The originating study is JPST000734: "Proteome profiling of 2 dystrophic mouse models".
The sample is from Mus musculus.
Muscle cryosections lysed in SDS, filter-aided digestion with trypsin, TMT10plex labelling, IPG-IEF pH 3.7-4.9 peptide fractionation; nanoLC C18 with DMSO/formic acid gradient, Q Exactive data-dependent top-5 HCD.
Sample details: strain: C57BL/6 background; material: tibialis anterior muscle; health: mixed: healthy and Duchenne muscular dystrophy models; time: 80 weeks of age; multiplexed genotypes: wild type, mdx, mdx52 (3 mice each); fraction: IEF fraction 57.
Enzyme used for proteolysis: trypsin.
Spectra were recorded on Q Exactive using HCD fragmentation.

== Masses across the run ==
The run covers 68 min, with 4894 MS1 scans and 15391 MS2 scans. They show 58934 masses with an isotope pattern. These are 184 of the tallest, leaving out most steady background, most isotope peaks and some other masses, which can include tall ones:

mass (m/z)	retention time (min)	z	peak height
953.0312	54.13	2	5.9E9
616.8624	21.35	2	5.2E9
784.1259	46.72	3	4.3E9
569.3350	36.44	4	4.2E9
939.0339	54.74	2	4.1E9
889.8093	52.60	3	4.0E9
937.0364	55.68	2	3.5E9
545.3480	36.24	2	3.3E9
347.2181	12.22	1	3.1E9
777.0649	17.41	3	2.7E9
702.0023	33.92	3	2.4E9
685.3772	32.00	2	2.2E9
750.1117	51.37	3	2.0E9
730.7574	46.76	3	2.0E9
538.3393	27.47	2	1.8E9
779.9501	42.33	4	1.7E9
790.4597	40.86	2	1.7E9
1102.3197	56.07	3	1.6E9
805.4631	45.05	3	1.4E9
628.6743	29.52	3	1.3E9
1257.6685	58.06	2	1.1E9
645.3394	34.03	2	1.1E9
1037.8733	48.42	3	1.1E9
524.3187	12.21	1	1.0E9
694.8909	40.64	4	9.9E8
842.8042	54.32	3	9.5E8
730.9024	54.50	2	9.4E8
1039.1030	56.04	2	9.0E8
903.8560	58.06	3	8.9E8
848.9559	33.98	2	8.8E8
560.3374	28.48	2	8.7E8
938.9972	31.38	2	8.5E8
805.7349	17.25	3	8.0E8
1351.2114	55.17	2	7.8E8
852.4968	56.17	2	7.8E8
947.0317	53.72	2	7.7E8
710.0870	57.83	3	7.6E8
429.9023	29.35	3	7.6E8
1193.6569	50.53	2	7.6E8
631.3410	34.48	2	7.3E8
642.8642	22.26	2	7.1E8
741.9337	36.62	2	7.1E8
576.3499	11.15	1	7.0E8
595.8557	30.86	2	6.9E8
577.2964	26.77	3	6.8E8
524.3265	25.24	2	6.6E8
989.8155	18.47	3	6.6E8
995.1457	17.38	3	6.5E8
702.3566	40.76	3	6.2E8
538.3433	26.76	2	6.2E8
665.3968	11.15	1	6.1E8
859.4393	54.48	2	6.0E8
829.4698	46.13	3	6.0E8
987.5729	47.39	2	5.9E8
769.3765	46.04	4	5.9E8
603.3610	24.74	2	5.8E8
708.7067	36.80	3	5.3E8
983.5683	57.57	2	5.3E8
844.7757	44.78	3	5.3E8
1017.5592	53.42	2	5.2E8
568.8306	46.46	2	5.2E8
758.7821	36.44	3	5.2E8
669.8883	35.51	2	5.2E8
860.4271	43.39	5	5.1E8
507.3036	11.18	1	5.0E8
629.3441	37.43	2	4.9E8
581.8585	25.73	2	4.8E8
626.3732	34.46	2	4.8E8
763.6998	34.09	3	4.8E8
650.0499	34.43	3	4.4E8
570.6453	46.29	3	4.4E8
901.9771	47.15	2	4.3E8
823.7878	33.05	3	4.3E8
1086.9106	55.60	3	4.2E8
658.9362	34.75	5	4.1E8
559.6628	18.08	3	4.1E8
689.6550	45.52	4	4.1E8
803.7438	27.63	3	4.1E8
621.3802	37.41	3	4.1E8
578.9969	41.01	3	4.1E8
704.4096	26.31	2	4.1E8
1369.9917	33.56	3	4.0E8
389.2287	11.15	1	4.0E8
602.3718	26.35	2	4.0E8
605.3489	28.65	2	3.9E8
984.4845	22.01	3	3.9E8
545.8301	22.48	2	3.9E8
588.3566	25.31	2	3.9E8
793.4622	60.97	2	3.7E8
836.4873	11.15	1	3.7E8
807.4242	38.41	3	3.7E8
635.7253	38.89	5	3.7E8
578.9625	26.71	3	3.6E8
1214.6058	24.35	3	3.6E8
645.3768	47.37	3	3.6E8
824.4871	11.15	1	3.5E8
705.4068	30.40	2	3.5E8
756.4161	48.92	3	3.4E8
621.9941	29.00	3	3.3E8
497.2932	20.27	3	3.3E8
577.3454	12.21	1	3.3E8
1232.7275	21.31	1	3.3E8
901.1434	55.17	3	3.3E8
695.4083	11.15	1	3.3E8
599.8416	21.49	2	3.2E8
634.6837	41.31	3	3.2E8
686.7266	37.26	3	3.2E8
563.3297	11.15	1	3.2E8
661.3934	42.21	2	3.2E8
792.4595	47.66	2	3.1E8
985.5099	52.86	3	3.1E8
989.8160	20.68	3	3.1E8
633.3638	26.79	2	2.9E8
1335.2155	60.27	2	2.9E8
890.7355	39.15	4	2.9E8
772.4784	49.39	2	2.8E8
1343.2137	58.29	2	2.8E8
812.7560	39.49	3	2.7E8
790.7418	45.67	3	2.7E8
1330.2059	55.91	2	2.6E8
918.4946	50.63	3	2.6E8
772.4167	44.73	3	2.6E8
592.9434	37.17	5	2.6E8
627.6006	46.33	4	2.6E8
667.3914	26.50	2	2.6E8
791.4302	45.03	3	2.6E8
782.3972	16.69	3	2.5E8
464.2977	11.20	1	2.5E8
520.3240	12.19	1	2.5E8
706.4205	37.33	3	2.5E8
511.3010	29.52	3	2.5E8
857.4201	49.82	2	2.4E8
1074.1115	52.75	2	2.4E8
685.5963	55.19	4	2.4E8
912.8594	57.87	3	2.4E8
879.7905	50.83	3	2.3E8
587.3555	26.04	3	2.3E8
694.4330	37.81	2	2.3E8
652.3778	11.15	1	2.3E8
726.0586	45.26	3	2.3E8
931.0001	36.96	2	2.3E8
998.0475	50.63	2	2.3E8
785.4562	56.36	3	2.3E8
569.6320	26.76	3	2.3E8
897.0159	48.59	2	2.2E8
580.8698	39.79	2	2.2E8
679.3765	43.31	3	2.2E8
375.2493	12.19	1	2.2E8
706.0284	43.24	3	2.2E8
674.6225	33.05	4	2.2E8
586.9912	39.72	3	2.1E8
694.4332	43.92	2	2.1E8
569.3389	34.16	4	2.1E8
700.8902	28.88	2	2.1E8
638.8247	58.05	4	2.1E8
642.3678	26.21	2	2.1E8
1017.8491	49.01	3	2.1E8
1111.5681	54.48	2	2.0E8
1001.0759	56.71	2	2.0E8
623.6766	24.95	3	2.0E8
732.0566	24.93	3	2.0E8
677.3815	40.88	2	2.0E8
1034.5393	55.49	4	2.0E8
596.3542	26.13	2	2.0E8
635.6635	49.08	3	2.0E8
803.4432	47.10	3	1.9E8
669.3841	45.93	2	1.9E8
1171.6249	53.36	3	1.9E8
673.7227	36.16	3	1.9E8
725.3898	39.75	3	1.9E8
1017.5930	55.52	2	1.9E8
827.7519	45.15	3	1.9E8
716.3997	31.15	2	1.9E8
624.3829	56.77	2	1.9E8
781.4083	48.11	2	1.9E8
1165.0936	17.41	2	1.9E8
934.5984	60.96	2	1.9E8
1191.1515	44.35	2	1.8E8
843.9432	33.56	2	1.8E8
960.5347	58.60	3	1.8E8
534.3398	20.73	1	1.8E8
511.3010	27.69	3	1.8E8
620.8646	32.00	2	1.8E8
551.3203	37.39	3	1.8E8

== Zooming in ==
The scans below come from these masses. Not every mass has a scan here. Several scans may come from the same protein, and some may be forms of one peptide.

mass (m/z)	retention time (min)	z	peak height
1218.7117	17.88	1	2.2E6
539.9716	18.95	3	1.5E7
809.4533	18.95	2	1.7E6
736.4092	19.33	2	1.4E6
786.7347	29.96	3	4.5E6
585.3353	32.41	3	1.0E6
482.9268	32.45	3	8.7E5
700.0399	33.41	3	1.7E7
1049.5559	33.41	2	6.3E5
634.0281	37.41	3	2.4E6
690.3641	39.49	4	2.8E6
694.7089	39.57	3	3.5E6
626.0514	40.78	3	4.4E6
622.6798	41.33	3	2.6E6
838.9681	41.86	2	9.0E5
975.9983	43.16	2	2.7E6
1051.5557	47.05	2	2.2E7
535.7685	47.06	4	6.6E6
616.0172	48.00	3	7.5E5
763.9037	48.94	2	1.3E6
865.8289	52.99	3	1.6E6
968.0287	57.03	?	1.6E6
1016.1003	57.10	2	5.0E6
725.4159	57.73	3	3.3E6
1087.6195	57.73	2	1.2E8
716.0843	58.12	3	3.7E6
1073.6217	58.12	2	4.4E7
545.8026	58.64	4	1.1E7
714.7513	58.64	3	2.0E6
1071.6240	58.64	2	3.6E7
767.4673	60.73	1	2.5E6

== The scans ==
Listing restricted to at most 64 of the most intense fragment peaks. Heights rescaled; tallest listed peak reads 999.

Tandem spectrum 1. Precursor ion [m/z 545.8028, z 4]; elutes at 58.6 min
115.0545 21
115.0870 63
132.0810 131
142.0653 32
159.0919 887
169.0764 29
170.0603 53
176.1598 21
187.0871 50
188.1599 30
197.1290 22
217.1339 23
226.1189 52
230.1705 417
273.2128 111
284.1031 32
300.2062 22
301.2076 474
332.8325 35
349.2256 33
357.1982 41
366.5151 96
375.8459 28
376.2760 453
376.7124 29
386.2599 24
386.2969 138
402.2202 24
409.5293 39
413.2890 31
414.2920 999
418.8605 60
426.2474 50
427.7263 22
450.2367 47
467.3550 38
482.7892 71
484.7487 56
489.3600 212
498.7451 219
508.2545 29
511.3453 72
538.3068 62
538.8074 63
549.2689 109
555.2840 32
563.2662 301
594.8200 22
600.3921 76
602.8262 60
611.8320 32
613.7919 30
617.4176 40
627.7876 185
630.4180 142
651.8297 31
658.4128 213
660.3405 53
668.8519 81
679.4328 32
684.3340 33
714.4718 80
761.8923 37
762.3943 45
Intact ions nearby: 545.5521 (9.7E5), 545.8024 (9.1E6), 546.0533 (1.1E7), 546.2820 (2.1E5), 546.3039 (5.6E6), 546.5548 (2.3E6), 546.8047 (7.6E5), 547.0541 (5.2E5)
Peak identities: no assignments
Leading candidate: no reliable match

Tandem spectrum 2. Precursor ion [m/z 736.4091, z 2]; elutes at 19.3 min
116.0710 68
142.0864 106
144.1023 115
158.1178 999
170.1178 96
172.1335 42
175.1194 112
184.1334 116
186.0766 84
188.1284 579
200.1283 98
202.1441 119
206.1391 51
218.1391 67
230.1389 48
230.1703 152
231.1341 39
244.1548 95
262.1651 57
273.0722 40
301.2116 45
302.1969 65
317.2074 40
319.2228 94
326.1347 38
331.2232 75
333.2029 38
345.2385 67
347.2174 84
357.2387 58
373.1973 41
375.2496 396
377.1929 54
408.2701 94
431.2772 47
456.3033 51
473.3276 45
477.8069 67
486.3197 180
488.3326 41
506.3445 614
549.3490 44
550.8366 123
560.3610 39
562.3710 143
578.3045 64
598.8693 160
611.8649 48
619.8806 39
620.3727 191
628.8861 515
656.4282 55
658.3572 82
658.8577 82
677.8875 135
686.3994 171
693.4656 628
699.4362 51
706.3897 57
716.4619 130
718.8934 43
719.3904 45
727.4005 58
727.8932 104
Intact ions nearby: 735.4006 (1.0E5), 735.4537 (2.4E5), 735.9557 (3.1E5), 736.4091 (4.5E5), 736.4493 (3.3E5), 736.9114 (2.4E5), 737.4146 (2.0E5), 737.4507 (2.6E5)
Peak identities: no assignments
Leading candidate: unassigned

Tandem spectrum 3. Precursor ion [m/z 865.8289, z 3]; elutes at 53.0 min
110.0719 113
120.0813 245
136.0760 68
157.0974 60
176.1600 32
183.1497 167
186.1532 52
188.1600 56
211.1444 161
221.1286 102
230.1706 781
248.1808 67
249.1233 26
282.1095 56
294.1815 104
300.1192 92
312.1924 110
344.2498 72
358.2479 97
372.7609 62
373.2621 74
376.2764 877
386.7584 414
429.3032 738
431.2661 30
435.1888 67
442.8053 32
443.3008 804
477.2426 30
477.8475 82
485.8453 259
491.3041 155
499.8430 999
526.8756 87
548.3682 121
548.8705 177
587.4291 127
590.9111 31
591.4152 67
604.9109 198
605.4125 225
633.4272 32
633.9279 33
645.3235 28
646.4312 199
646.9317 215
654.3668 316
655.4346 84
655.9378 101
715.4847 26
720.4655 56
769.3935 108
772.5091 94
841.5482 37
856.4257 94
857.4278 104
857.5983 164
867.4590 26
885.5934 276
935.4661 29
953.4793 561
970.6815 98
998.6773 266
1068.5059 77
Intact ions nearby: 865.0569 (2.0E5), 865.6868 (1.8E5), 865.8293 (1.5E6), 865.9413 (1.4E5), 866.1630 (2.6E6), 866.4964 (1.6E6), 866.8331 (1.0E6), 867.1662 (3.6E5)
Peak identities: 120.0813: imm F; 136.0760: imm Y; 183.1497: int. LP-CO; 211.1444: int. LP; 221.1286: int. TF-CO; 230.1706: whole tag; 249.1233: int. TF; 282.1095: int. DPS-H2O; 294.1815: int. PLT-H2O; 300.1192: int. DPS; 312.1924: int. PLT; 358.2479: b2^2; 376.2764: y1; 386.7584: b3^2; 435.1888: int. TFAD; 443.3008: b4^2; 477.2426: y6^2; 491.3041: y2; 499.8430: b5^2; 548.3682: b6^2; 587.4291: b1; 604.9109: b7^2; 605.4125: b7^2 isotope; 645.3235: int. PLTFAD; 646.4312: b8-H2O^2; 646.9317: b8-H2O^2 isotope; 654.3668: y3; 655.4346: b8^2; 655.9378: b8^2 isotope; 715.4847: b2; 769.3935: y4; 772.5091: b3; 856.4257: y5; 857.5983: a4; 885.5934: b4; 935.4661: y6-H2O; 953.4793: y6; 970.6815: a5; 998.6773: b5; 1068.5059: y7
Leading candidate: (tmt)-K(tmt)QGLLPLTFADPSDYN(deam)K(tmt) (0.99)
From: Aconitate hydratase, mitochondrial (Aco2, Q99KI0)

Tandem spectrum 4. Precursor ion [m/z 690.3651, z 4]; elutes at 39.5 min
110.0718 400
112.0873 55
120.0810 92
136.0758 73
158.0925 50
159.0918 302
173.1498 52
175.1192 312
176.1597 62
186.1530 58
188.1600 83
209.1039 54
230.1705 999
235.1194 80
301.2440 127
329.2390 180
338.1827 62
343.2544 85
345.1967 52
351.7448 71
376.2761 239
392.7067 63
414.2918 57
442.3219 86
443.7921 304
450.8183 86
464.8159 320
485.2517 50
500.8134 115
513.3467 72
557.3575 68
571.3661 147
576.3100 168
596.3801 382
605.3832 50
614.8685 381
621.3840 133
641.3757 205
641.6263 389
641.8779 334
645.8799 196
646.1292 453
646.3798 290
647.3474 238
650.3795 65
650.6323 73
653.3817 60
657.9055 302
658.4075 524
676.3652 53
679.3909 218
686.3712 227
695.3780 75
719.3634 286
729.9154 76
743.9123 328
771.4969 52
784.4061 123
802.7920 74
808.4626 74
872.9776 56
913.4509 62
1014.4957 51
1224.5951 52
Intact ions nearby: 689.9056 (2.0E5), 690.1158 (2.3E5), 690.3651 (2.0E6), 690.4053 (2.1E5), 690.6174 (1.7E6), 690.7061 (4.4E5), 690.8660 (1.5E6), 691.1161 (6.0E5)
Peak identities: 110.0718: imm H; 112.0873: imm R-NH3; 158.0925: y1-NH3; 159.0918: imm W; 175.1192: y1; 230.1705: whole tag; 392.7067: y7^2; 443.7921: b4^2; 500.8134: b5^2; 557.3575: b6^2; 576.3100: y5; 614.8685: b7^2; 647.3474: y6; 679.3909: b8^2; 743.9123: b9^2; 784.4061: y7; 913.4509: y8; 1014.4957: y9
Leading candidate: (tmt)-AK(tmt)LDNLDEEWATEHASQVSR isolated at M+1 (0.99)
From: Protein odr-4 homolog (Odr4, Q4PJX1)

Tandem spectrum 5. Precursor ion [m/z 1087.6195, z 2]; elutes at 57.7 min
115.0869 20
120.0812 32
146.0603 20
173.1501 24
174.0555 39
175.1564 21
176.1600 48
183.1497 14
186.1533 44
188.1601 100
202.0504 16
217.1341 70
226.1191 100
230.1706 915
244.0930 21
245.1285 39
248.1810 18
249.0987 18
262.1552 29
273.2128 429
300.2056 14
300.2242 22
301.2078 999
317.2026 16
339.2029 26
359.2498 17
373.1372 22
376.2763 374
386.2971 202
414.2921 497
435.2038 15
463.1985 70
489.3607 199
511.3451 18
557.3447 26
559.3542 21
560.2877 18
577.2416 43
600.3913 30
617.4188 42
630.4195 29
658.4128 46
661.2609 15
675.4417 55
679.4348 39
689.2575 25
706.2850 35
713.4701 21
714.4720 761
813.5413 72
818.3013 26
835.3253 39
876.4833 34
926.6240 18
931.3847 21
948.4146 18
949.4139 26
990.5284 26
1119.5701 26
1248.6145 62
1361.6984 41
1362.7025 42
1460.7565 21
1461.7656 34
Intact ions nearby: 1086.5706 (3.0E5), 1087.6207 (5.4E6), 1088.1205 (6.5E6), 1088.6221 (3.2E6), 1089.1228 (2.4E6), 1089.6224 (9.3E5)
Peak identities: 120.0812: imm F; 217.1341: int. PF-CO; 226.1191: int. PQ; 230.1706: whole tag; 244.0930: int. NE; 245.1285: int. PF; 273.2128: a1; 301.2078: b1; 339.2029: int. PQI; 359.2498: y1-NH3; 373.1372: int. NEE; 376.2763: y1; 386.2971: a2; 414.2921: b2; 463.1985: int. PFW(diox); 489.3607: y2; 511.3451: b3; 577.2416: int. PFW(diox)N; 600.3913: y3-NH3; 617.4188: y3; 630.4195: a4; 658.4128: b4; 706.2850: int. PFW(diox)NE; 714.4720: y4; 813.5413: y5; 835.3253: int. PFW(diox)NEE; 876.4833: b5; 926.6240: y6; 990.5284: b6; 1119.5701: b7; 1248.6145: b8; 1361.6984: b9; 1362.7025: b9 isotope; 1460.7565: b10; 1461.7656: b10 isotope
Leading candidate: (tmt)-ALPFW(diox)NEEIVPQIK(tmt) (0.90)
From: Phosphoglycerate mutase 1 (Pgam1, Q9DBJ1)

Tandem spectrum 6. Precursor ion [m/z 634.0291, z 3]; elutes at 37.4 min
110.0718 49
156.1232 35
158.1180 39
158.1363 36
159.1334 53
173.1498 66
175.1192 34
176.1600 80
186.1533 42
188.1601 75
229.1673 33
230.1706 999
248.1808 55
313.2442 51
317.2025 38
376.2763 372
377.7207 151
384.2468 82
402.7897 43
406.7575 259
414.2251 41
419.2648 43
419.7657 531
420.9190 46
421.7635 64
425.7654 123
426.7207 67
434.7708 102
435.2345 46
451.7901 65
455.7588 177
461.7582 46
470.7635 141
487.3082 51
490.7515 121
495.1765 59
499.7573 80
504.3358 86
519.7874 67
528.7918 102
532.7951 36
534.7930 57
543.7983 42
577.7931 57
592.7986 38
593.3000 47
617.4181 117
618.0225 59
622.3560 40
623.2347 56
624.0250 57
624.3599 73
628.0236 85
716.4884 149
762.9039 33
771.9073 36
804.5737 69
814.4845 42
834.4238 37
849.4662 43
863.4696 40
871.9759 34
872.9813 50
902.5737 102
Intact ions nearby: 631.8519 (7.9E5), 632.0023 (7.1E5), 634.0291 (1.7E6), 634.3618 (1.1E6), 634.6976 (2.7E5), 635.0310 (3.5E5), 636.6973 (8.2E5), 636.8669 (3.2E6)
Peak identities: 230.1706: whole tag; 317.2025: b1; 376.2763: y1; 426.7207: y5-NH3^2; 435.2345: y5^2; 451.7901: b4^2; 487.3082: y2-NH3; 490.7515: y6-H2O^2; 495.1765: int. ED(ca)VL; 499.7573: y6^2; 504.3358: y2; 592.7986: b6^2; 593.3000: b6^2 isotope; 617.4181: y3; 628.0236: precursor-H2O^3; 716.4884: y4; 762.9039: b9^2; 902.5737: b4
Leading candidate: (tmt)-SLK(tmt)DEDVLQK(tmt) + a calcium ion in place of two protons (+37.947 Da) (site open) (0.90)
From: Very-long-chain enoyl-CoA reductase (Tecr, Q9CY27)

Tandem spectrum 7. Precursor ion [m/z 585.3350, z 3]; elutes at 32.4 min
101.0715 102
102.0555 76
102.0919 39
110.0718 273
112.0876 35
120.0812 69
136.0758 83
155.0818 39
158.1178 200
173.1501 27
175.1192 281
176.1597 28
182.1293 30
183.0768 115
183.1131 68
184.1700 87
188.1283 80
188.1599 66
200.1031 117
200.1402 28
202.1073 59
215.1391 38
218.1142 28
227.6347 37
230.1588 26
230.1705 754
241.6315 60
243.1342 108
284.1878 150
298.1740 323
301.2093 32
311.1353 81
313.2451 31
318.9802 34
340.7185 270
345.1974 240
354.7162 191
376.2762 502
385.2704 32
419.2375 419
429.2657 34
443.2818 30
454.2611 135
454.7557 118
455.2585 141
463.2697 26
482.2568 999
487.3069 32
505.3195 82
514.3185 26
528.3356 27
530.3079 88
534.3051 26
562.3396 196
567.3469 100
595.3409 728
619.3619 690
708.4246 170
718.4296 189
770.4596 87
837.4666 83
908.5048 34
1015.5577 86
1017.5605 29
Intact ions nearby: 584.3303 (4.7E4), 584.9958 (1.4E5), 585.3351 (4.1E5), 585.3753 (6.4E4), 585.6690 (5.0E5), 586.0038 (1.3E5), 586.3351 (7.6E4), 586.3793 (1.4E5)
Peak identities: 101.0715: imm Q; 102.0555: imm E; 110.0718: imm H; 200.1031: int. AQ; 215.1391: int. IE-CO; 230.1705: whole tag; 241.6315: b2^2; 243.1342: int. IE; 298.1740: b3^2; 345.1974: b1; 354.7162: b4^2; 376.2762: y1; 419.2375: b5^2; 454.2611: a2; 454.7557: b6^2; 482.2568: b2; 487.3069: y2-H2O; 505.3195: y2; 562.3396: y3; 567.3469: a3; 595.3409: b3; 619.3619: y4; 708.4246: b4; 718.4296: y5; 837.4666: b5; 908.5048: b6
Leading candidate: (tmt)-DHLIEAQVGGEK(tmt) (0.99)
From: Aconitate hydratase, mitochondrial (Aco2, Q99KI0)

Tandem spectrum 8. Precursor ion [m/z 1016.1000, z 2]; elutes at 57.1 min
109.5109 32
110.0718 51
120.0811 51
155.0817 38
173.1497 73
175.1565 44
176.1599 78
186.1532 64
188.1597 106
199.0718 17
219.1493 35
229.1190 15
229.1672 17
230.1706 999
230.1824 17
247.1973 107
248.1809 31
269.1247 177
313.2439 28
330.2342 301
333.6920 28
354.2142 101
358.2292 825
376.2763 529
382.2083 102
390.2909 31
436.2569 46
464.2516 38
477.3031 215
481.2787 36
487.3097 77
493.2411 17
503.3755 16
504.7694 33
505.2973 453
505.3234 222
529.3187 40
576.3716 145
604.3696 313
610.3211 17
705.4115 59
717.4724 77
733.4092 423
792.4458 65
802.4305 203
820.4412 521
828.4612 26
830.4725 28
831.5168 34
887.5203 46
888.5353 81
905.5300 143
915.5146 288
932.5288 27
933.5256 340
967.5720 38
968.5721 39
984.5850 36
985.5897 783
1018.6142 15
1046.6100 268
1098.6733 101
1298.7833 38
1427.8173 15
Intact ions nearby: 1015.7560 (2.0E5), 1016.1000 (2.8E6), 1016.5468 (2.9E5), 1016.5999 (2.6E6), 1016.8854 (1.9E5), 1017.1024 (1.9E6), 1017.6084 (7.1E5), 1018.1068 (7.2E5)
Peak identities: 120.0811: imm F; 155.0817: int. PG; 229.1190: int. VE; 230.1706: whole tag; 269.1247: int. PGN; 330.2342: a1; 358.2292: b1; 376.2763: y1; 382.2083: int. LPGN; 477.3031: a2; 481.2787: int. PGNLV; 487.3097: y2-H2O; 505.2973: b2; 505.3234: y2; 576.3716: a3; 604.3696: b3; 610.3211: int. PGNLVE; 705.4115: y11-H2O^2; 717.4724: y4; 733.4092: b4; 792.4458: a5; 802.4305: b5-H2O; 820.4412: b5; 831.5168: y5; 888.5353: y6; 905.5300: a6; 915.5146: b6-H2O; 933.5256: b6; 967.5720: y7-H2O; 968.5721: y7-H2O isotope; 985.5897: y7; 1018.6142: a7; 1046.6100: b7; 1098.6733: y8; 1298.7833: y10; 1427.8173: b11
Leading candidate: (tmt)-QFVESLLPGNLVEK(tmt) (0.99)
From: DnaJ homolog subfamily C member 16 (Dnajc16, Q80TN4)

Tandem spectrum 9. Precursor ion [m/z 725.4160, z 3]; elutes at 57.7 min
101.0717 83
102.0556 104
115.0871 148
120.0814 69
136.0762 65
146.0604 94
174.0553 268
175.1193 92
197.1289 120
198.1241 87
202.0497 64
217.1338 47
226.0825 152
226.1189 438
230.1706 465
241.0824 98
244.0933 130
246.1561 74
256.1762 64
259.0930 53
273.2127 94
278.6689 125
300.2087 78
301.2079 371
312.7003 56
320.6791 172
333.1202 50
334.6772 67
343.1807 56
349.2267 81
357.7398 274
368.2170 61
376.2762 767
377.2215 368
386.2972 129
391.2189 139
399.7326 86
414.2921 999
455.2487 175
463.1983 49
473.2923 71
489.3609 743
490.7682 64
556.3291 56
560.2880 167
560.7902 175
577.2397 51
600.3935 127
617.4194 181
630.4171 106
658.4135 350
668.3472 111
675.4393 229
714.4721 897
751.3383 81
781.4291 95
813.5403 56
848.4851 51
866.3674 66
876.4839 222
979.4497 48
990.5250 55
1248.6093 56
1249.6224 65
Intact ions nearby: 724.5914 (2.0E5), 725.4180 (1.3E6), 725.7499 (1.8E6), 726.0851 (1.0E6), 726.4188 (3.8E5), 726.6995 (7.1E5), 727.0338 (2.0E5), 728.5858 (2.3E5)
Same neutral mass as scan 5, at another charge and at about the same time. The peaks in common include scan 5's b5, b6, b8, y1, y2, y3, y4 and y5.
Peak identities: 101.0717: imm Q; 102.0556: imm E; 120.0814: imm F; 197.1289: int. VP; 198.1241: int. PQ-CO; 226.0825: int. NE-H2O; 226.1189: int. PQ; 230.1706: whole tag; 241.0824: int. EE-H2O; 244.0933: int. NE; 259.0930: int. EE; 273.2127: a1; 301.2079: b1; 333.1202: int. W(diox)N; 349.2267: y4-NH3^2; 357.7398: y4^2; 376.2762: y1; 386.2972: a2; 414.2921: b2; 463.1983: int. PFW(diox); 489.3609: y2; 577.2397: int. PFW(diox)N; 600.3935: y3-NH3; 617.4194: y3; 630.4171: a4; 658.4135: b4; 714.4721: y4; 813.5403: y5; 848.4851: a5; 876.4839: b5; 990.5250: b6; 1248.6093: b8; 1249.6224: b8 isotope
Leading candidate: (tmt)-ALPFW(diox)NEEIVPQIK(tmt) (0.90)
From: Phosphoglycerate mutase 1 (Pgam1, Q9DBJ1)

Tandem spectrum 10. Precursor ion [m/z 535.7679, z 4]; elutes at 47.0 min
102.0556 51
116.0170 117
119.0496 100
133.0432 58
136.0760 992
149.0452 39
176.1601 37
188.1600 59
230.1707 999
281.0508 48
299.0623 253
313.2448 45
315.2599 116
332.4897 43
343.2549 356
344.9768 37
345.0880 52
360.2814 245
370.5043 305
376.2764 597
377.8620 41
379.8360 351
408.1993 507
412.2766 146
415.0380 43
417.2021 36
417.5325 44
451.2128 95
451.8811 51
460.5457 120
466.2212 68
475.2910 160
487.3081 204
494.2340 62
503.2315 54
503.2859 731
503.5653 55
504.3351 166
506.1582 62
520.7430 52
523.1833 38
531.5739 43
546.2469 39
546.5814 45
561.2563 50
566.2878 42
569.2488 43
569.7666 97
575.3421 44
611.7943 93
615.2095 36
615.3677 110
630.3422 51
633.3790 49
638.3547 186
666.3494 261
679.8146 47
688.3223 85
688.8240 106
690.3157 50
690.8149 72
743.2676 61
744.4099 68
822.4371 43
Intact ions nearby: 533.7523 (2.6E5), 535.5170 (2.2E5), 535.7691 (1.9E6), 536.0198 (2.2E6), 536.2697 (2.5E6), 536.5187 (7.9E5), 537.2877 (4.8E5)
Peak identities: 102.0556: imm E; 133.0432: imm C(cam); 136.0760: imm Y; 230.1707: whole tag; 315.2599: a1; 343.2549: b1; 376.2764: y1; 475.2910: a2; 487.3081: y2-NH3; 503.2859: b2; 504.3351: y2; 523.1833: int. NIE(ca)Q; 569.7666: y7-NH3^2; 615.3677: y3-H2O; 633.3790: y3; 638.3547: a3; 666.3494: b3; 679.8146: y9-NH3^2; 688.3223: y9^2; 688.8240: y9^2 isotope; 744.4099: y4-NH3; 822.4371: b5
Leading candidate: (tmt)-LC(cam)YVGYNIEQEQK(tmt) with a calcium ion in place of two protons (+37.947 Da); the site is not settled (0.90)
From: Actin-related protein 2 (Actr2, P61161)

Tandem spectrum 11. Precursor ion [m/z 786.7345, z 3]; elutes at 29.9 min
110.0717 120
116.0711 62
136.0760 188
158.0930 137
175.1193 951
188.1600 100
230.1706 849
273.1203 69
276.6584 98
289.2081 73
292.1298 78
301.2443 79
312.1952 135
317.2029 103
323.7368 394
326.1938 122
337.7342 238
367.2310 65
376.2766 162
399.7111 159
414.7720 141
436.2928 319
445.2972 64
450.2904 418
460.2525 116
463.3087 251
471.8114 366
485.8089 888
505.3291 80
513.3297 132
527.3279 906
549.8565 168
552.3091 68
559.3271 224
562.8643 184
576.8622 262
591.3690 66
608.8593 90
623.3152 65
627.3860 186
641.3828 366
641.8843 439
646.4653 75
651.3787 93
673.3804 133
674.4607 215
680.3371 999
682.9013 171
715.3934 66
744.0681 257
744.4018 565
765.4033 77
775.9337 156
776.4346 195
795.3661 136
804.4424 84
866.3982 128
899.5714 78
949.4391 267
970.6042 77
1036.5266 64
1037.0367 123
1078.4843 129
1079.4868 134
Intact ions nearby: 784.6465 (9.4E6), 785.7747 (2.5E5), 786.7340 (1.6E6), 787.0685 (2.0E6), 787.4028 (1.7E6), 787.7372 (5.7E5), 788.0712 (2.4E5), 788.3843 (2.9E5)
Peak identities: 136.0760: imm Y; 158.0930: y1-NH3; 175.1193: y1; 230.1706: whole tag; 273.1203: y2-NH3; 289.2081: a1; 292.1298: int. GYA; 317.2029: b1; 337.7342: b2^2; 414.7720: b4^2; 450.2904: b5^2; 460.2525: y4; 485.8089: b6^2; 559.3271: b7^2; 608.8593: b8^2; 623.3152: y5; 646.4653: a2; 673.3804: b9^2; 674.4607: b2; 680.3371: y6; 765.4033: precursor-CH4SO^3; 795.3661: y7; 866.3982: y8; 899.5714: b5; 949.4391: y9-CH4SO; 970.6042: b6; 1078.4843: y10-CH4SO; 1079.4868: y10-CH4SO isotope
Leading candidate: (tmt)-SK(tmt)PGAAM(ox)VEM(ox)ADGYAVDR (0.99)
From: Heterogeneous nuclear ribonucleoprotein L (Hnrnpl, Q8R081)

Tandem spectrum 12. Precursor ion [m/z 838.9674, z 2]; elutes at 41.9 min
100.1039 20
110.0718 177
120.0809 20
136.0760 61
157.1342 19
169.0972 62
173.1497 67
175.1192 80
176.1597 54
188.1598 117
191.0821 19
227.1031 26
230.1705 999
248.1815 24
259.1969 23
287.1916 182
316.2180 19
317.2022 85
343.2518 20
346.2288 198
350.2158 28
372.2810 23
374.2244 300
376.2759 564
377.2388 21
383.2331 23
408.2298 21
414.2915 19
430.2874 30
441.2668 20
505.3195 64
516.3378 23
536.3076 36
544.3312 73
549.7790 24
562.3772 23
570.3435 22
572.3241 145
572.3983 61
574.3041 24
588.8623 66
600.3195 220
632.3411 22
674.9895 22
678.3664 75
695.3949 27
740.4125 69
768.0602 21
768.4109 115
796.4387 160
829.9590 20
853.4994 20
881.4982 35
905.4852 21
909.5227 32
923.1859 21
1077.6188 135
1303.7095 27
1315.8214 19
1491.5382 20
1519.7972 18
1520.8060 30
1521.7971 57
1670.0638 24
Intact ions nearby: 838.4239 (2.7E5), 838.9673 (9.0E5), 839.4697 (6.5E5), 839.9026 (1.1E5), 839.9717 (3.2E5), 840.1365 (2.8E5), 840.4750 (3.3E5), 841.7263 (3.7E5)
Peak identities: 169.0972: int. PA; 227.1031: int. PE; 230.1705: whole tag; 259.1969: a1; 287.1916: b1; 346.2288: a2; 374.2244: b2; 376.2759: y1; 505.3195: y2; 572.3241: a4; 600.3195: b4; 678.3664: y3-NH3; 695.3949: y3; 740.4125: a6; 768.4109: b6; 796.4387: y4; 829.9590: precursor-H2O^2; 853.4994: a7; 881.4982: b7; 909.5227: y5; 1077.6188: y7; 1303.7095: y9
Leading candidate: (tmt)-GSPEPAITW(kyn)EK(tmt) (0.90)
From: Hemicentin-2 (Hmcn2, A2AJ76)

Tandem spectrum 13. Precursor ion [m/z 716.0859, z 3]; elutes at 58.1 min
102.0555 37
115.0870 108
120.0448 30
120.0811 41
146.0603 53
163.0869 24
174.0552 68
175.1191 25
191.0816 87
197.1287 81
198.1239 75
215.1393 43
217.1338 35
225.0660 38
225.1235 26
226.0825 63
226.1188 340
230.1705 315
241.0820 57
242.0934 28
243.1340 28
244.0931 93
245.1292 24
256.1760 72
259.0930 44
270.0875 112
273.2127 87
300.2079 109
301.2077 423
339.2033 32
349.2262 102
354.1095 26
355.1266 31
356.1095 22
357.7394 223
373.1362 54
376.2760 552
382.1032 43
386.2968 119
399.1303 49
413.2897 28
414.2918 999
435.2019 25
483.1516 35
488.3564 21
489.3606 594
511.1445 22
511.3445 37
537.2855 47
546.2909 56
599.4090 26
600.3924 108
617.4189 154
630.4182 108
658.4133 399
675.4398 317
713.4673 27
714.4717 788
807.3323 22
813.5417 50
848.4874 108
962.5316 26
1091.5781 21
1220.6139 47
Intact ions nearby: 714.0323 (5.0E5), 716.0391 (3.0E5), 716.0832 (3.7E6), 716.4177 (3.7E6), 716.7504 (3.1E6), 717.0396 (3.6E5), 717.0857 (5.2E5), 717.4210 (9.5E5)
Relative to scan 5, the neutral mass is about 27.99 Da lighter. Recurring here: scan 5's b2, b3, b4, y1, y2, y3, y4 and y5. Shifted by that mass: scan 5's b5 to 848.4874, b6 to 962.5316, b7 to 1091.5781, b8 to 1220.6139.
Peak identities: 102.0555: imm E; 120.0811: imm F; 197.1287: int. VP; 198.1239: int. PQ-CO; 215.1393: int. EI-CO; 217.1338: int. PF-CO; 225.1235: int. EI-H2O; 226.0825: int. NE-H2O; 226.1188: int. PQ; 230.1705: whole tag; 241.0820: int. EE-H2O; 243.1340: int. EI; 244.0931: int. NE; 245.1292: int. PF; 259.0930: int. EE; 273.2127: a1; 301.2077: b1; 339.2033: int. PQI; 349.2262: y4-NH3^2; 355.1266: int. NEE-H2O; 357.7394: y4^2; 373.1362: int. NEE; 376.2760: y1; 386.2968: a2; 414.2918: b2; 435.2019: int. PFW(kyn); 489.3606: y2; 511.3445: b3; 599.4090: y3-H2O; 600.3924: y3-NH3; 617.4189: y3; 630.4182: a4; 658.4133: b4; 714.4717: y4; 807.3323: int. PFW(kyn)NEE; 813.5417: y5; 848.4874: b5; 962.5316: b6; 1091.5781: b7; 1220.6139: b8
Leading candidate: (tmt)-ALPFW(kyn)NEEIVPQIK(tmt) (0.90)
From: Phosphoglycerate mutase 1 (Pgam1, Q9DBJ1)

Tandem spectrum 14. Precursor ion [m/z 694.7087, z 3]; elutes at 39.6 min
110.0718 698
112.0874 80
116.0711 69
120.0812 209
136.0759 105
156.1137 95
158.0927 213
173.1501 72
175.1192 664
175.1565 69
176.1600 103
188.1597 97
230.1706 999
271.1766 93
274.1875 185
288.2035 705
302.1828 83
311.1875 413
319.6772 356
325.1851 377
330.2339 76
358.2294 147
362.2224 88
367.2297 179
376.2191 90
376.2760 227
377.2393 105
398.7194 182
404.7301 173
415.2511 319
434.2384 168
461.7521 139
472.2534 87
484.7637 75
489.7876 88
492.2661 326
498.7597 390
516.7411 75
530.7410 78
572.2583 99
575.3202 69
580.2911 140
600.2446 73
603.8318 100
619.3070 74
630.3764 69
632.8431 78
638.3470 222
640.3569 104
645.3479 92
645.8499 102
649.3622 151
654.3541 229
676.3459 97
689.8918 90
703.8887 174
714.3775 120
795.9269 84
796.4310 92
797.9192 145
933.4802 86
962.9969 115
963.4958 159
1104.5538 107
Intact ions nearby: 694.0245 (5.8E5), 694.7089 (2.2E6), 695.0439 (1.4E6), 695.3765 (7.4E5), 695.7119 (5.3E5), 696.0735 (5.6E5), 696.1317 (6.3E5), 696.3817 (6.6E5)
Peak identities: 112.0874: imm R-NH3; 120.0812: imm F; 158.0927: y1-NH3; 175.1192: y1; 230.1706: whole tag; 271.1766: y2-NH3; 288.2035: y2; 377.2393: b1; 489.7876: b4^2; 492.2661: b2; 575.3202: b6^2; 603.8318: b7^2; 645.3479: b8-H2O^2; 645.8499: b8-H2O^2 isotope; 654.3541: b8^2; 676.3459: y6; 703.8887: b9^2; 795.9269: y13^2; 796.4310: y13^2 isotope; 797.9192: b11^2; 933.4802: y9; 1104.5538: y11
Leading candidate: (tmt)-FDK(tmt)EGNGTVMGAELR (0.99)
From: Myosin light chain 1/3, skeletal muscle isoform (Myl1, P05977) (or a close relative)

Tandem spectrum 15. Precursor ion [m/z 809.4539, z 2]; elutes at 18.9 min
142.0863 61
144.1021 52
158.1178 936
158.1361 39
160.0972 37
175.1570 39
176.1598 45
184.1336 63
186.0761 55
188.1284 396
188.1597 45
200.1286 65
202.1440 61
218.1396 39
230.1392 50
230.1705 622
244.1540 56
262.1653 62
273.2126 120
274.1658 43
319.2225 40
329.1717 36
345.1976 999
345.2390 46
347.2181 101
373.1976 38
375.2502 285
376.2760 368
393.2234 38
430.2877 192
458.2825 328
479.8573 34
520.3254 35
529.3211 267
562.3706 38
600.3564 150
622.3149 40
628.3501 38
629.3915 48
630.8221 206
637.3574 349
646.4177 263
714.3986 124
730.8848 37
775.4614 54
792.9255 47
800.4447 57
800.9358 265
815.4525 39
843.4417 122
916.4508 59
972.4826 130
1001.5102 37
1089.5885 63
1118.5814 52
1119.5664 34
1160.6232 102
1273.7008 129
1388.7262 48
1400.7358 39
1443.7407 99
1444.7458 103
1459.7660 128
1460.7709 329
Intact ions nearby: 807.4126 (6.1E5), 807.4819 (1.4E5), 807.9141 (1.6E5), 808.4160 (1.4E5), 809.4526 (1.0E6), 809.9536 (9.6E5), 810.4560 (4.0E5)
Peak identities: 230.1705: whole tag; 345.1976: b1; 376.2760: y1; 430.2877: a2; 458.2825: b2; 529.3211: b3; 600.3564: b4; 628.3501: y9-H2O^2; 629.3915: y3-NH3; 637.3574: y9^2; 646.4177: y3; 714.3986: b5; 775.4614: y4; 800.4447: precursor-H2O^2; 800.9358: precursor-NH3^2; 815.4525: a6; 843.4417: b6; 972.4826: b7; 1089.5885: y7; 1160.6232: y8; 1273.7008: y9
Leading candidate: (tmt)-DIAANEENRK(tmt) (0.99)
From: Adapter Sh3bgrl (Sh3bgrl, Q9JJU8)

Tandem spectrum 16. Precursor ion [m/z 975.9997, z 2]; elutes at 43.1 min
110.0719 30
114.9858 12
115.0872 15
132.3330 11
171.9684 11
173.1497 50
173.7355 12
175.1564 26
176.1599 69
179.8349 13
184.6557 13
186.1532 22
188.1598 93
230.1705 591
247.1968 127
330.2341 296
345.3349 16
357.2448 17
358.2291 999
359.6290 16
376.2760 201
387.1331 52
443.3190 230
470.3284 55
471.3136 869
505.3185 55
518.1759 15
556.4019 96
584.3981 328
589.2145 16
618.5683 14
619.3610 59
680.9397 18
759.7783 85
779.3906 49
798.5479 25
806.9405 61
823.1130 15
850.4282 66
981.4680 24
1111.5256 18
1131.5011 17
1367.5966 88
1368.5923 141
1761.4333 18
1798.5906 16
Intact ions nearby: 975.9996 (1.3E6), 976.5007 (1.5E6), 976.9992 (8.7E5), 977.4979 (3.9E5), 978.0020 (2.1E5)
Peak identities: 230.1705: whole tag; 330.2341: a1; 358.2291: b1; 376.2760: y1; 387.1331: int. PC(cam)E; 443.3190: a2; 471.3136: b2; 505.3185: y2; 518.1759: int. PC(cam)EM; 556.4019: a3; 584.3981: b3; 589.2145: int. PC(cam)EMA; 619.3610: y3; 779.3906: y4; 850.4282: y5; 981.4680: y6; 1367.5966: y9; 1368.5923: y9 isotope
Leading candidate: (tmt)-QLLPC(cam)EMAC(cam)NEK(tmt) (0.99)
From: N-acetylneuraminate-9-phosphate synthase (Nans, Q99J77)

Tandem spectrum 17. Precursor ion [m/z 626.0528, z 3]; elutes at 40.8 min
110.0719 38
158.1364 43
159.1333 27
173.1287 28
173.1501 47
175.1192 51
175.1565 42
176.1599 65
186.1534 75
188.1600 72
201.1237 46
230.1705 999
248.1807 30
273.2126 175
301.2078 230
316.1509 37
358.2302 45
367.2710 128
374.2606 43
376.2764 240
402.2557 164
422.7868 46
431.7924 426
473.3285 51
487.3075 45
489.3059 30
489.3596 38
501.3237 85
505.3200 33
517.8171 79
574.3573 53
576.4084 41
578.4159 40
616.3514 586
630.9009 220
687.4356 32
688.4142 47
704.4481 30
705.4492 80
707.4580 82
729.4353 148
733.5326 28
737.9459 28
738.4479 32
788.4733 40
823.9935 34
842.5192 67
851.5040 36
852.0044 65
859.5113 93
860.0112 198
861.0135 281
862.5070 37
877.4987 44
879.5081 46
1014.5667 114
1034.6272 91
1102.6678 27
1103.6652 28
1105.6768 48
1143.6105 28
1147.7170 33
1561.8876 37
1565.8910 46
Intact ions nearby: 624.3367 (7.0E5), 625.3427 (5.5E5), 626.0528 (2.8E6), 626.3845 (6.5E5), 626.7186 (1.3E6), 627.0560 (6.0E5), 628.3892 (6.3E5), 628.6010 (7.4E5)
Peak identities: 230.1705: whole tag; 273.2126: a1; 301.2078: b1; 316.1509: int. DSL; 367.2710: y2^2; 376.2764: y1; 422.7868: y3-H2O^2; 431.7924: y3^2; 574.3573: y5^2; 616.3514: b4; 630.9009: y6^2; 729.4353: b5; 733.5326: y2; 788.4733: y9^2; 1014.5667: b7; 1143.6105: b8; 1147.7170: y5
Leading candidate: (tmt)-ADSLLVWEK(tmt)K(tmt) (0.50); or (tmt)-ATVNLLGDEK(tmt)K(tmt) isolated at M+1 (0.25); or anything else (0.25)
The fragments do not clearly separate these candidates.
From: Tektin-like protein 1 (Tektl1, Q9D4K7), if the peptide is right

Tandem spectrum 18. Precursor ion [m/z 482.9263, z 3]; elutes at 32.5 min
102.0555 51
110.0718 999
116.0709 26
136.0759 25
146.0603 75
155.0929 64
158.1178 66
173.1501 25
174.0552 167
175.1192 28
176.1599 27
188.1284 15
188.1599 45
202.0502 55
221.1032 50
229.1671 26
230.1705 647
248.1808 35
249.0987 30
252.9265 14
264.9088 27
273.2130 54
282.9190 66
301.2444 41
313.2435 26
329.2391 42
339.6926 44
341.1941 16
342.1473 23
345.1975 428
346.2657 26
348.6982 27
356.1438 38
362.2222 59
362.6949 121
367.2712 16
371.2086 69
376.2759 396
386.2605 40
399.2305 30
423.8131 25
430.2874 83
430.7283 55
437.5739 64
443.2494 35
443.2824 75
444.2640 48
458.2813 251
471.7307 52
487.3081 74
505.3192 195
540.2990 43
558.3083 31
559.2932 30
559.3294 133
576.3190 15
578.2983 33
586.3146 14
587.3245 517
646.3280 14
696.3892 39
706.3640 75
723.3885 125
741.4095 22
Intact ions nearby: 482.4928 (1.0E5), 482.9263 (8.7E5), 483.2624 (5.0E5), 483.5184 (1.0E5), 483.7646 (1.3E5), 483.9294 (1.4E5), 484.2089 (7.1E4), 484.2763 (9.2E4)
Peak identities: 102.0555: imm E; 110.0718: imm H; 230.1705: whole tag; 345.1975: b1; 362.6949: b4^2; 376.2759: y1; 430.2874: a2; 430.7283: y4^2; 458.2813: b2; 471.7307: b5^2; 487.3081: y2-H2O; 505.3192: y2; 559.3294: a3; 587.3245: b3; 723.3885: y3
Leading candidate: (tmt)-DLEHW(diox)EK(tmt) (0.90)
From: RNA polymerase II-associated protein 3 (Rpap3, Q9D706)

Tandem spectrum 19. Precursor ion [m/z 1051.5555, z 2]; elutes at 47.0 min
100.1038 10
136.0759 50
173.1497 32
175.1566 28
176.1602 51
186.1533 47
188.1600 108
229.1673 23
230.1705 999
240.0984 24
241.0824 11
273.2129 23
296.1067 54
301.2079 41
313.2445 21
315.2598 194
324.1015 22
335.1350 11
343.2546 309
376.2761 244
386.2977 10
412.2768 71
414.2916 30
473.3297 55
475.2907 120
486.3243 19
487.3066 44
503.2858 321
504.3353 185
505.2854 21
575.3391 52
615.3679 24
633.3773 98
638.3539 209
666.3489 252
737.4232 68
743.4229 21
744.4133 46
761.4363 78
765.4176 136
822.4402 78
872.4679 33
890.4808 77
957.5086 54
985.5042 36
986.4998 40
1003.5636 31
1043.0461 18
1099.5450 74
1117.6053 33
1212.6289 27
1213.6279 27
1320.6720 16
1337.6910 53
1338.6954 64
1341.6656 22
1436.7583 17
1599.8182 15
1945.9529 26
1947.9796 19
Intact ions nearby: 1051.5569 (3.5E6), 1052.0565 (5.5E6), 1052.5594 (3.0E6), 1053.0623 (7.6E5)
Compared with scan 10, the neutral mass is about 37.95 Da lighter. Recurring here: scan 10's b1, b2, b3, b5, y1, y2 and y3.
Peak identities: 136.0759: imm Y; 230.1705: whole tag; 296.1067: int. C(cam)Y-CO; 315.2598: a1; 324.1015: int. C(cam)Y; 335.1350: int. GYN; 343.2546: b1; 376.2761: y1; 475.2907: a2; 486.3243: y2-H2O; 487.3066: y2-NH3; 503.2858: b2; 504.3353: y2; 615.3679: y3-H2O; 633.3773: y3; 638.3539: a3; 666.3489: b3; 737.4232: a4; 743.4229: y4-H2O; 744.4133: y4-NH3; 761.4363: y4; 765.4176: b4; 822.4402: b5; 872.4679: y5-H2O; 890.4808: y5; 957.5086: a6; 985.5042: b6; 986.4998: b6 isotope; 1003.5636: y6; 1043.0461: precursor-NH3^2; 1099.5450: b7; 1117.6053: y7; 1212.6289: b8; 1213.6279: b8 isotope; 1320.6720: y9-NH3; 1337.6910: y9; 1338.6954: y9 isotope; 1341.6656: b9; 1436.7583: y10; 1599.8182: y11
Leading candidate: (tmt)-LC(cam)YVGYNIEQEQK(tmt) (0.99)
From: Actin-related protein 2 (Actr2, P61161)

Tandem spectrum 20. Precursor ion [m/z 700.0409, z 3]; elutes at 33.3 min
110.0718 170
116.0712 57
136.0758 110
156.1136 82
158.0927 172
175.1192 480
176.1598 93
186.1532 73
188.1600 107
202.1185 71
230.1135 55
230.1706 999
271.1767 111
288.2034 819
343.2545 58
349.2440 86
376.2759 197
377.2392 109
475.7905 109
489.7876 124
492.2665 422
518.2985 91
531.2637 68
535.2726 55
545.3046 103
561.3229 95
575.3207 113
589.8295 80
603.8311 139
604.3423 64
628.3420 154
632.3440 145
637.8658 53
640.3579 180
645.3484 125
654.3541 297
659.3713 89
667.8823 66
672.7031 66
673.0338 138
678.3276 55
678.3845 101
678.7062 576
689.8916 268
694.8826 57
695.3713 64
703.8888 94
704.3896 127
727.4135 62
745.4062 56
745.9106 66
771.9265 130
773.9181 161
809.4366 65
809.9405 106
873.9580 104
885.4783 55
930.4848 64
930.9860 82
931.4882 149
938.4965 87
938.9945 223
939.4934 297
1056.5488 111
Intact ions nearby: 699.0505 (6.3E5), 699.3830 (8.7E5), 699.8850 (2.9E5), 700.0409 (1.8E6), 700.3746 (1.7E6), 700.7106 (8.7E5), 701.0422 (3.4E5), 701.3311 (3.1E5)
Compared with scan 14, this peptide measures about 16.00 Da heavier. Recurring here: scan 14's b2, b4^2, b6^2, b7^2, b8^2, b9^2, y1 and y2.
Peak identities: 158.0927: y1-NH3; 175.1192: y1; 230.1706: whole tag; 271.1767: y2-NH3; 288.2034: y2; 349.2440: a1; 377.2392: b1; 489.7876: b4^2; 492.2665: b2; 518.2985: b5^2; 545.3046: y5; 575.3207: b6^2; 603.8311: b7^2; 628.3420: y6-CH4SO; 645.3484: b8-H2O^2; 654.3541: b8^2; 678.7062: precursor-CH4SO^3; 694.8826: b9-H2O^2; 695.3713: b9-NH3^2; 703.8888: b9^2; 704.3896: b9^2 isotope; 727.4135: y7-CH4SO; 885.4783: y9-CH4SO; 1056.5488: y11-CH4SO
Leading candidate: (tmt)-FDK(tmt)EGNGTVM(ox)GAELR (0.99)
From: Myosin light chain 1/3, skeletal muscle isoform (Myl1, P05977) (or a close relative)

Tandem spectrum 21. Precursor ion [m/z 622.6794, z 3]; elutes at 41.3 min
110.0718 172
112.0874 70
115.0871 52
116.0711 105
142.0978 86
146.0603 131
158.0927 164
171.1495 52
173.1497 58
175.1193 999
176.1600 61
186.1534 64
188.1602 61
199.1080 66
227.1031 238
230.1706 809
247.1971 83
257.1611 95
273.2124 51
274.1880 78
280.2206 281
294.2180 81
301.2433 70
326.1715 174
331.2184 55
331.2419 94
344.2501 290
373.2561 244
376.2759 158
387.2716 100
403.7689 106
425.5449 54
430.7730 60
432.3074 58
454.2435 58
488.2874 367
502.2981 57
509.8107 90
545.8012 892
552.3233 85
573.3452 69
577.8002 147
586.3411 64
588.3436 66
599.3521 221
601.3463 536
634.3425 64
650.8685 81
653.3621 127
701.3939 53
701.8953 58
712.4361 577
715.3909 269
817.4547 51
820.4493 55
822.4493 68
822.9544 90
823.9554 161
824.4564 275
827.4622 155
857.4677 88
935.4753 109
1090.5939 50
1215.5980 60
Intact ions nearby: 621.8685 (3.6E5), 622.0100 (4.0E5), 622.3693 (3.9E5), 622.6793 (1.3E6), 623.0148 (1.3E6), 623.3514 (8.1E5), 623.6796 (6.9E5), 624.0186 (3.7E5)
Peak identities: 112.0874: imm R-NH3; 158.0927: y1-NH3; 175.1193: y1; 230.1706: whole tag; 257.1611: y2-NH3; 274.1880: y2; 294.2180: b1^2; 326.1715: int. DLP; 373.2561: y3; 502.2981: y4; 577.8002: b5^2; 599.3521: y5; 601.3463: precursor-CH4SO^3; 634.3425: b6^2; 712.4361: y6; 827.4622: y7; 1090.5939: b5-CH4SO; 1215.5980: y10-CH4SO
Leading candidate: (tmt)-K(tmt)M(ox)W(kyn)DDLPEVVR (0.90)
From: D-beta-hydroxybutyrate dehydrogenase, mitochondrial (Bdh1, Q80XN0)

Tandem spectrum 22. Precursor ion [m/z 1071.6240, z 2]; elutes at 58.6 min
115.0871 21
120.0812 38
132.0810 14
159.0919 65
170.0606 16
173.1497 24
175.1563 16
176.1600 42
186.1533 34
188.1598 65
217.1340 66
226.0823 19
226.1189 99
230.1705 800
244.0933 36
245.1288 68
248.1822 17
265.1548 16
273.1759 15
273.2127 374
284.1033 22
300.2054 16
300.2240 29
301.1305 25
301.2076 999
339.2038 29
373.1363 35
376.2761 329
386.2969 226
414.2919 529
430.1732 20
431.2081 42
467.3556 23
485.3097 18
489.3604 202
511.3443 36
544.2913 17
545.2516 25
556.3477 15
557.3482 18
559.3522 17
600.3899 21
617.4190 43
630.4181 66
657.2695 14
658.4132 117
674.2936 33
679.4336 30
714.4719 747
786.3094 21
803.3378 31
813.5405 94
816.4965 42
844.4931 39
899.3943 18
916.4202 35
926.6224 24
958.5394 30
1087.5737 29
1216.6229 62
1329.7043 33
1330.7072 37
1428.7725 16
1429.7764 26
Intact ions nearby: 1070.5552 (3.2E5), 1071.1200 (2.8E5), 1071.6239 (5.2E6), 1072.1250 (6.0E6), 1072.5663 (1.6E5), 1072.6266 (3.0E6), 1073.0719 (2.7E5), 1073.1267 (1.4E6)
Against scan 13, this peptide measures about 4.00 Da lighter. Shared peaks include that scan's b2, b3, b4, y1, y2, y3, y4 and y5. Shifted by that mass: scan 13's b5 to 844.4931, b6 to 958.5394, b7 to 1087.5737, b8 to 1216.6229.
Peak identities: 120.0812: imm F; 159.0919: imm W; 217.1340: int. PF-CO; 226.0823: int. NE-H2O; 226.1189: int. PQ; 230.1705: whole tag; 244.0933: int. NE; 245.1288: int. PF; 273.2127: a1; 301.1305: int. WN; 301.2076: b1; 339.2038: int. PQI; 373.1363: int. NEE; 376.2761: y1; 386.2969: a2; 414.2919: b2; 430.1732: int. WNE; 431.2081: int. PFW; 489.3604: y2; 511.3443: b3; 544.2913: int. LPFW; 545.2516: int. PFWN; 600.3899: y3-NH3; 617.4190: y3; 630.4181: a4; 658.4132: b4; 674.2936: int. PFWNE; 714.4719: y4; 803.3378: int. PFWNEE; 813.5405: y5; 816.4965: a5; 844.4931: b5; 926.6224: y6; 958.5394: b6; 1087.5737: b7; 1216.6229: b8; 1329.7043: b9; 1330.7072: b9 isotope; 1428.7725: b10; 1429.7764: b10 isotope
Leading candidate: (tmt)-ALPFWNEEIVPQIK(tmt) (0.99)
From: Phosphoglycerate mutase 1 (Pgam1, Q9DBJ1)

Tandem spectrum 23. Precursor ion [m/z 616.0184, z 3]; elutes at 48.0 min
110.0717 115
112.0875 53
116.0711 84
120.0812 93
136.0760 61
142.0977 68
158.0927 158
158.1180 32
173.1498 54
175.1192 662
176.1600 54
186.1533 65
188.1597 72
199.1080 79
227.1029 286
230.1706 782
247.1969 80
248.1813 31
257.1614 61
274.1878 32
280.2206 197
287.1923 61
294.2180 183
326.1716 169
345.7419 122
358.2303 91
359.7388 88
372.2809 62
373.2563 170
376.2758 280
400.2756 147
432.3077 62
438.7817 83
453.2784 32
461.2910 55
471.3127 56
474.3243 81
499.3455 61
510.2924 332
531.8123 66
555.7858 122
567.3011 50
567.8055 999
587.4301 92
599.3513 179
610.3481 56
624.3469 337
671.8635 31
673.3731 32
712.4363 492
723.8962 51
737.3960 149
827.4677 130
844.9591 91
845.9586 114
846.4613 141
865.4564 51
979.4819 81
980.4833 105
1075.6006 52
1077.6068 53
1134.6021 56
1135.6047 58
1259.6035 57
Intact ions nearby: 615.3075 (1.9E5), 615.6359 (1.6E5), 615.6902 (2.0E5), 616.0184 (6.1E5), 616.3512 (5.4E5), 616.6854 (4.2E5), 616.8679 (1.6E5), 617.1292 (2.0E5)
Against scan 21, this peptide measures about 19.98 Da lighter. The peaks in common include scan 21's b1^2, y1, y2, y3, y5, y6 and y7. Shifted by that mass, divided by the ion's charge: scan 21's b5^2 to 567.8055, b6^2 to 624.3469.
Peak identities: 112.0875: imm R-NH3; 158.0927: y1-NH3; 175.1192: y1; 199.1080: int. PE-CO; 227.1029: int. PE; 230.1706: whole tag; 257.1614: y2-NH3; 274.1878: y2; 294.2180: b1^2; 326.1716: int. DLP; 359.7388: b2^2; 373.2563: y3; 510.2924: b4^2; 555.7858: y9-H2O^2; 567.8055: b5^2; 587.4301: b1; 599.3513: y5; 624.3469: b6^2; 712.4363: y6; 737.3960: b8^2; 827.4677: y7; 1134.6021: b5; 1135.6047: b5 isotope; 1259.6035: y10
Leading candidate: (tmt)-K(tmt)MWDDLPEVVR (0.99)
From: D-beta-hydroxybutyrate dehydrogenase, mitochondrial (Bdh1, Q80XN0)

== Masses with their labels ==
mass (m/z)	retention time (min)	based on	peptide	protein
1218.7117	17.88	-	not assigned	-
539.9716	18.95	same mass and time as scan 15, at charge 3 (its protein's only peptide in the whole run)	(tmt)-DIAANEENRK(tmt)	Sh3bgrl (rests on one peptide)
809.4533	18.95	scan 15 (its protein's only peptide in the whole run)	(tmt)-DIAANEENRK(tmt)	Sh3bgrl (rests on one peptide)
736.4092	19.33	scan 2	not assigned	-
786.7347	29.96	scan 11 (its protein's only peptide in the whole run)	(tmt)-SK(tmt)PGAAM(ox)VEM(ox)ADGYAVDR	Hnrnpl (rests on one peptide)
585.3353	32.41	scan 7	(tmt)-DHLIEAQVGGEK(tmt)	Aco2
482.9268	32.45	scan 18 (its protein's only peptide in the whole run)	(tmt)-DLEHW(diox)EK(tmt)	Rpap3 (rests on one peptide)
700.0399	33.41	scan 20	(tmt)-FDK(tmt)EGNGTVM(ox)GAELR	Myl1 (or a close relative)
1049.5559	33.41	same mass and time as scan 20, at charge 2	(tmt)-FDK(tmt)EGNGTVM(ox)GAELR	Myl1 (or a close relative)
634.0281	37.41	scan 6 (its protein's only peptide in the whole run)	(tmt)-SLK(tmt)DEDVLQK(tmt) and a calcium ion in place of two protons (+37.947 Da), position not fixed by the fragments	Tecr (rests on one peptide)
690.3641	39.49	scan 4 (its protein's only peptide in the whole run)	(tmt)-AK(tmt)LDNLDEEWATEHASQVSR isolated at M+1	Odr4 (rests on one peptide)
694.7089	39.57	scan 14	(tmt)-FDK(tmt)EGNGTVMGAELR	Myl1 (or a close relative)
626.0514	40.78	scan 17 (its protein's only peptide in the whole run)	(tmt)-ADSLLVWEK(tmt)K(tmt) (uncertain)	Tektl1, if the peptide is right (rests on one peptide)
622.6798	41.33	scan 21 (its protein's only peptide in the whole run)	(tmt)-K(tmt)M(ox)W(kyn)DDLPEVVR	Bdh1 (rests on one peptide)
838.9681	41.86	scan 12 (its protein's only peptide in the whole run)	(tmt)-GSPEPAITW(kyn)EK(tmt)	Hmcn2 (rests on one peptide)
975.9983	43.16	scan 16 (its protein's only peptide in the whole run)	(tmt)-QLLPC(cam)EMAC(cam)NEK(tmt)	Nans (rests on one peptide)
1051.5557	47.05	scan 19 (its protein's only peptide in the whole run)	(tmt)-LC(cam)YVGYNIEQEQK(tmt)	Actr2 (rests on one peptide)
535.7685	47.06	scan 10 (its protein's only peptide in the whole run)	(tmt)-LC(cam)YVGYNIEQEQK(tmt) with a calcium ion in place of two protons (+37.947 Da); the site is not settled	Actr2 (rests on one peptide)
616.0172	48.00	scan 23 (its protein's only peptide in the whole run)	(tmt)-K(tmt)MWDDLPEVVR	Bdh1 (rests on one peptide)
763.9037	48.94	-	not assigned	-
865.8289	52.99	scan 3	(tmt)-K(tmt)QGLLPLTFADPSDYN(deam)K(tmt)	Aco2
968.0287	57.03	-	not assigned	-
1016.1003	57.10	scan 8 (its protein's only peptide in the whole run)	(tmt)-QFVESLLPGNLVEK(tmt)	Dnajc16 (rests on one peptide)
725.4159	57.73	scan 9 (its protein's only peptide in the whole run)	(tmt)-ALPFW(diox)NEEIVPQIK(tmt)	Pgam1 (rests on one peptide)
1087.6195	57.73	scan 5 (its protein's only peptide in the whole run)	(tmt)-ALPFW(diox)NEEIVPQIK(tmt)	Pgam1 (rests on one peptide)
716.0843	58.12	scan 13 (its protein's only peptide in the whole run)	(tmt)-ALPFW(kyn)NEEIVPQIK(tmt)	Pgam1 (rests on one peptide)
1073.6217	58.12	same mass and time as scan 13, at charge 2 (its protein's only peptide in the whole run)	(tmt)-ALPFW(kyn)NEEIVPQIK(tmt)	Pgam1 (rests on one peptide)
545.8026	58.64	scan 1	not assigned	-
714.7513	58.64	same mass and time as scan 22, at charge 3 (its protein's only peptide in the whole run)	(tmt)-ALPFWNEEIVPQIK(tmt)	Pgam1 (rests on one peptide)
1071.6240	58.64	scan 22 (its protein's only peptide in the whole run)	(tmt)-ALPFWNEEIVPQIK(tmt)	Pgam1 (rests on one peptide)
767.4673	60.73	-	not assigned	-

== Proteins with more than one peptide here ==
- Scans 3 and 7: 2 peptides of Aconitate hydratase, mitochondrial (Aco2, Q99KI0). These scans cover residues 127-138 and 701-717 of its 780 residues.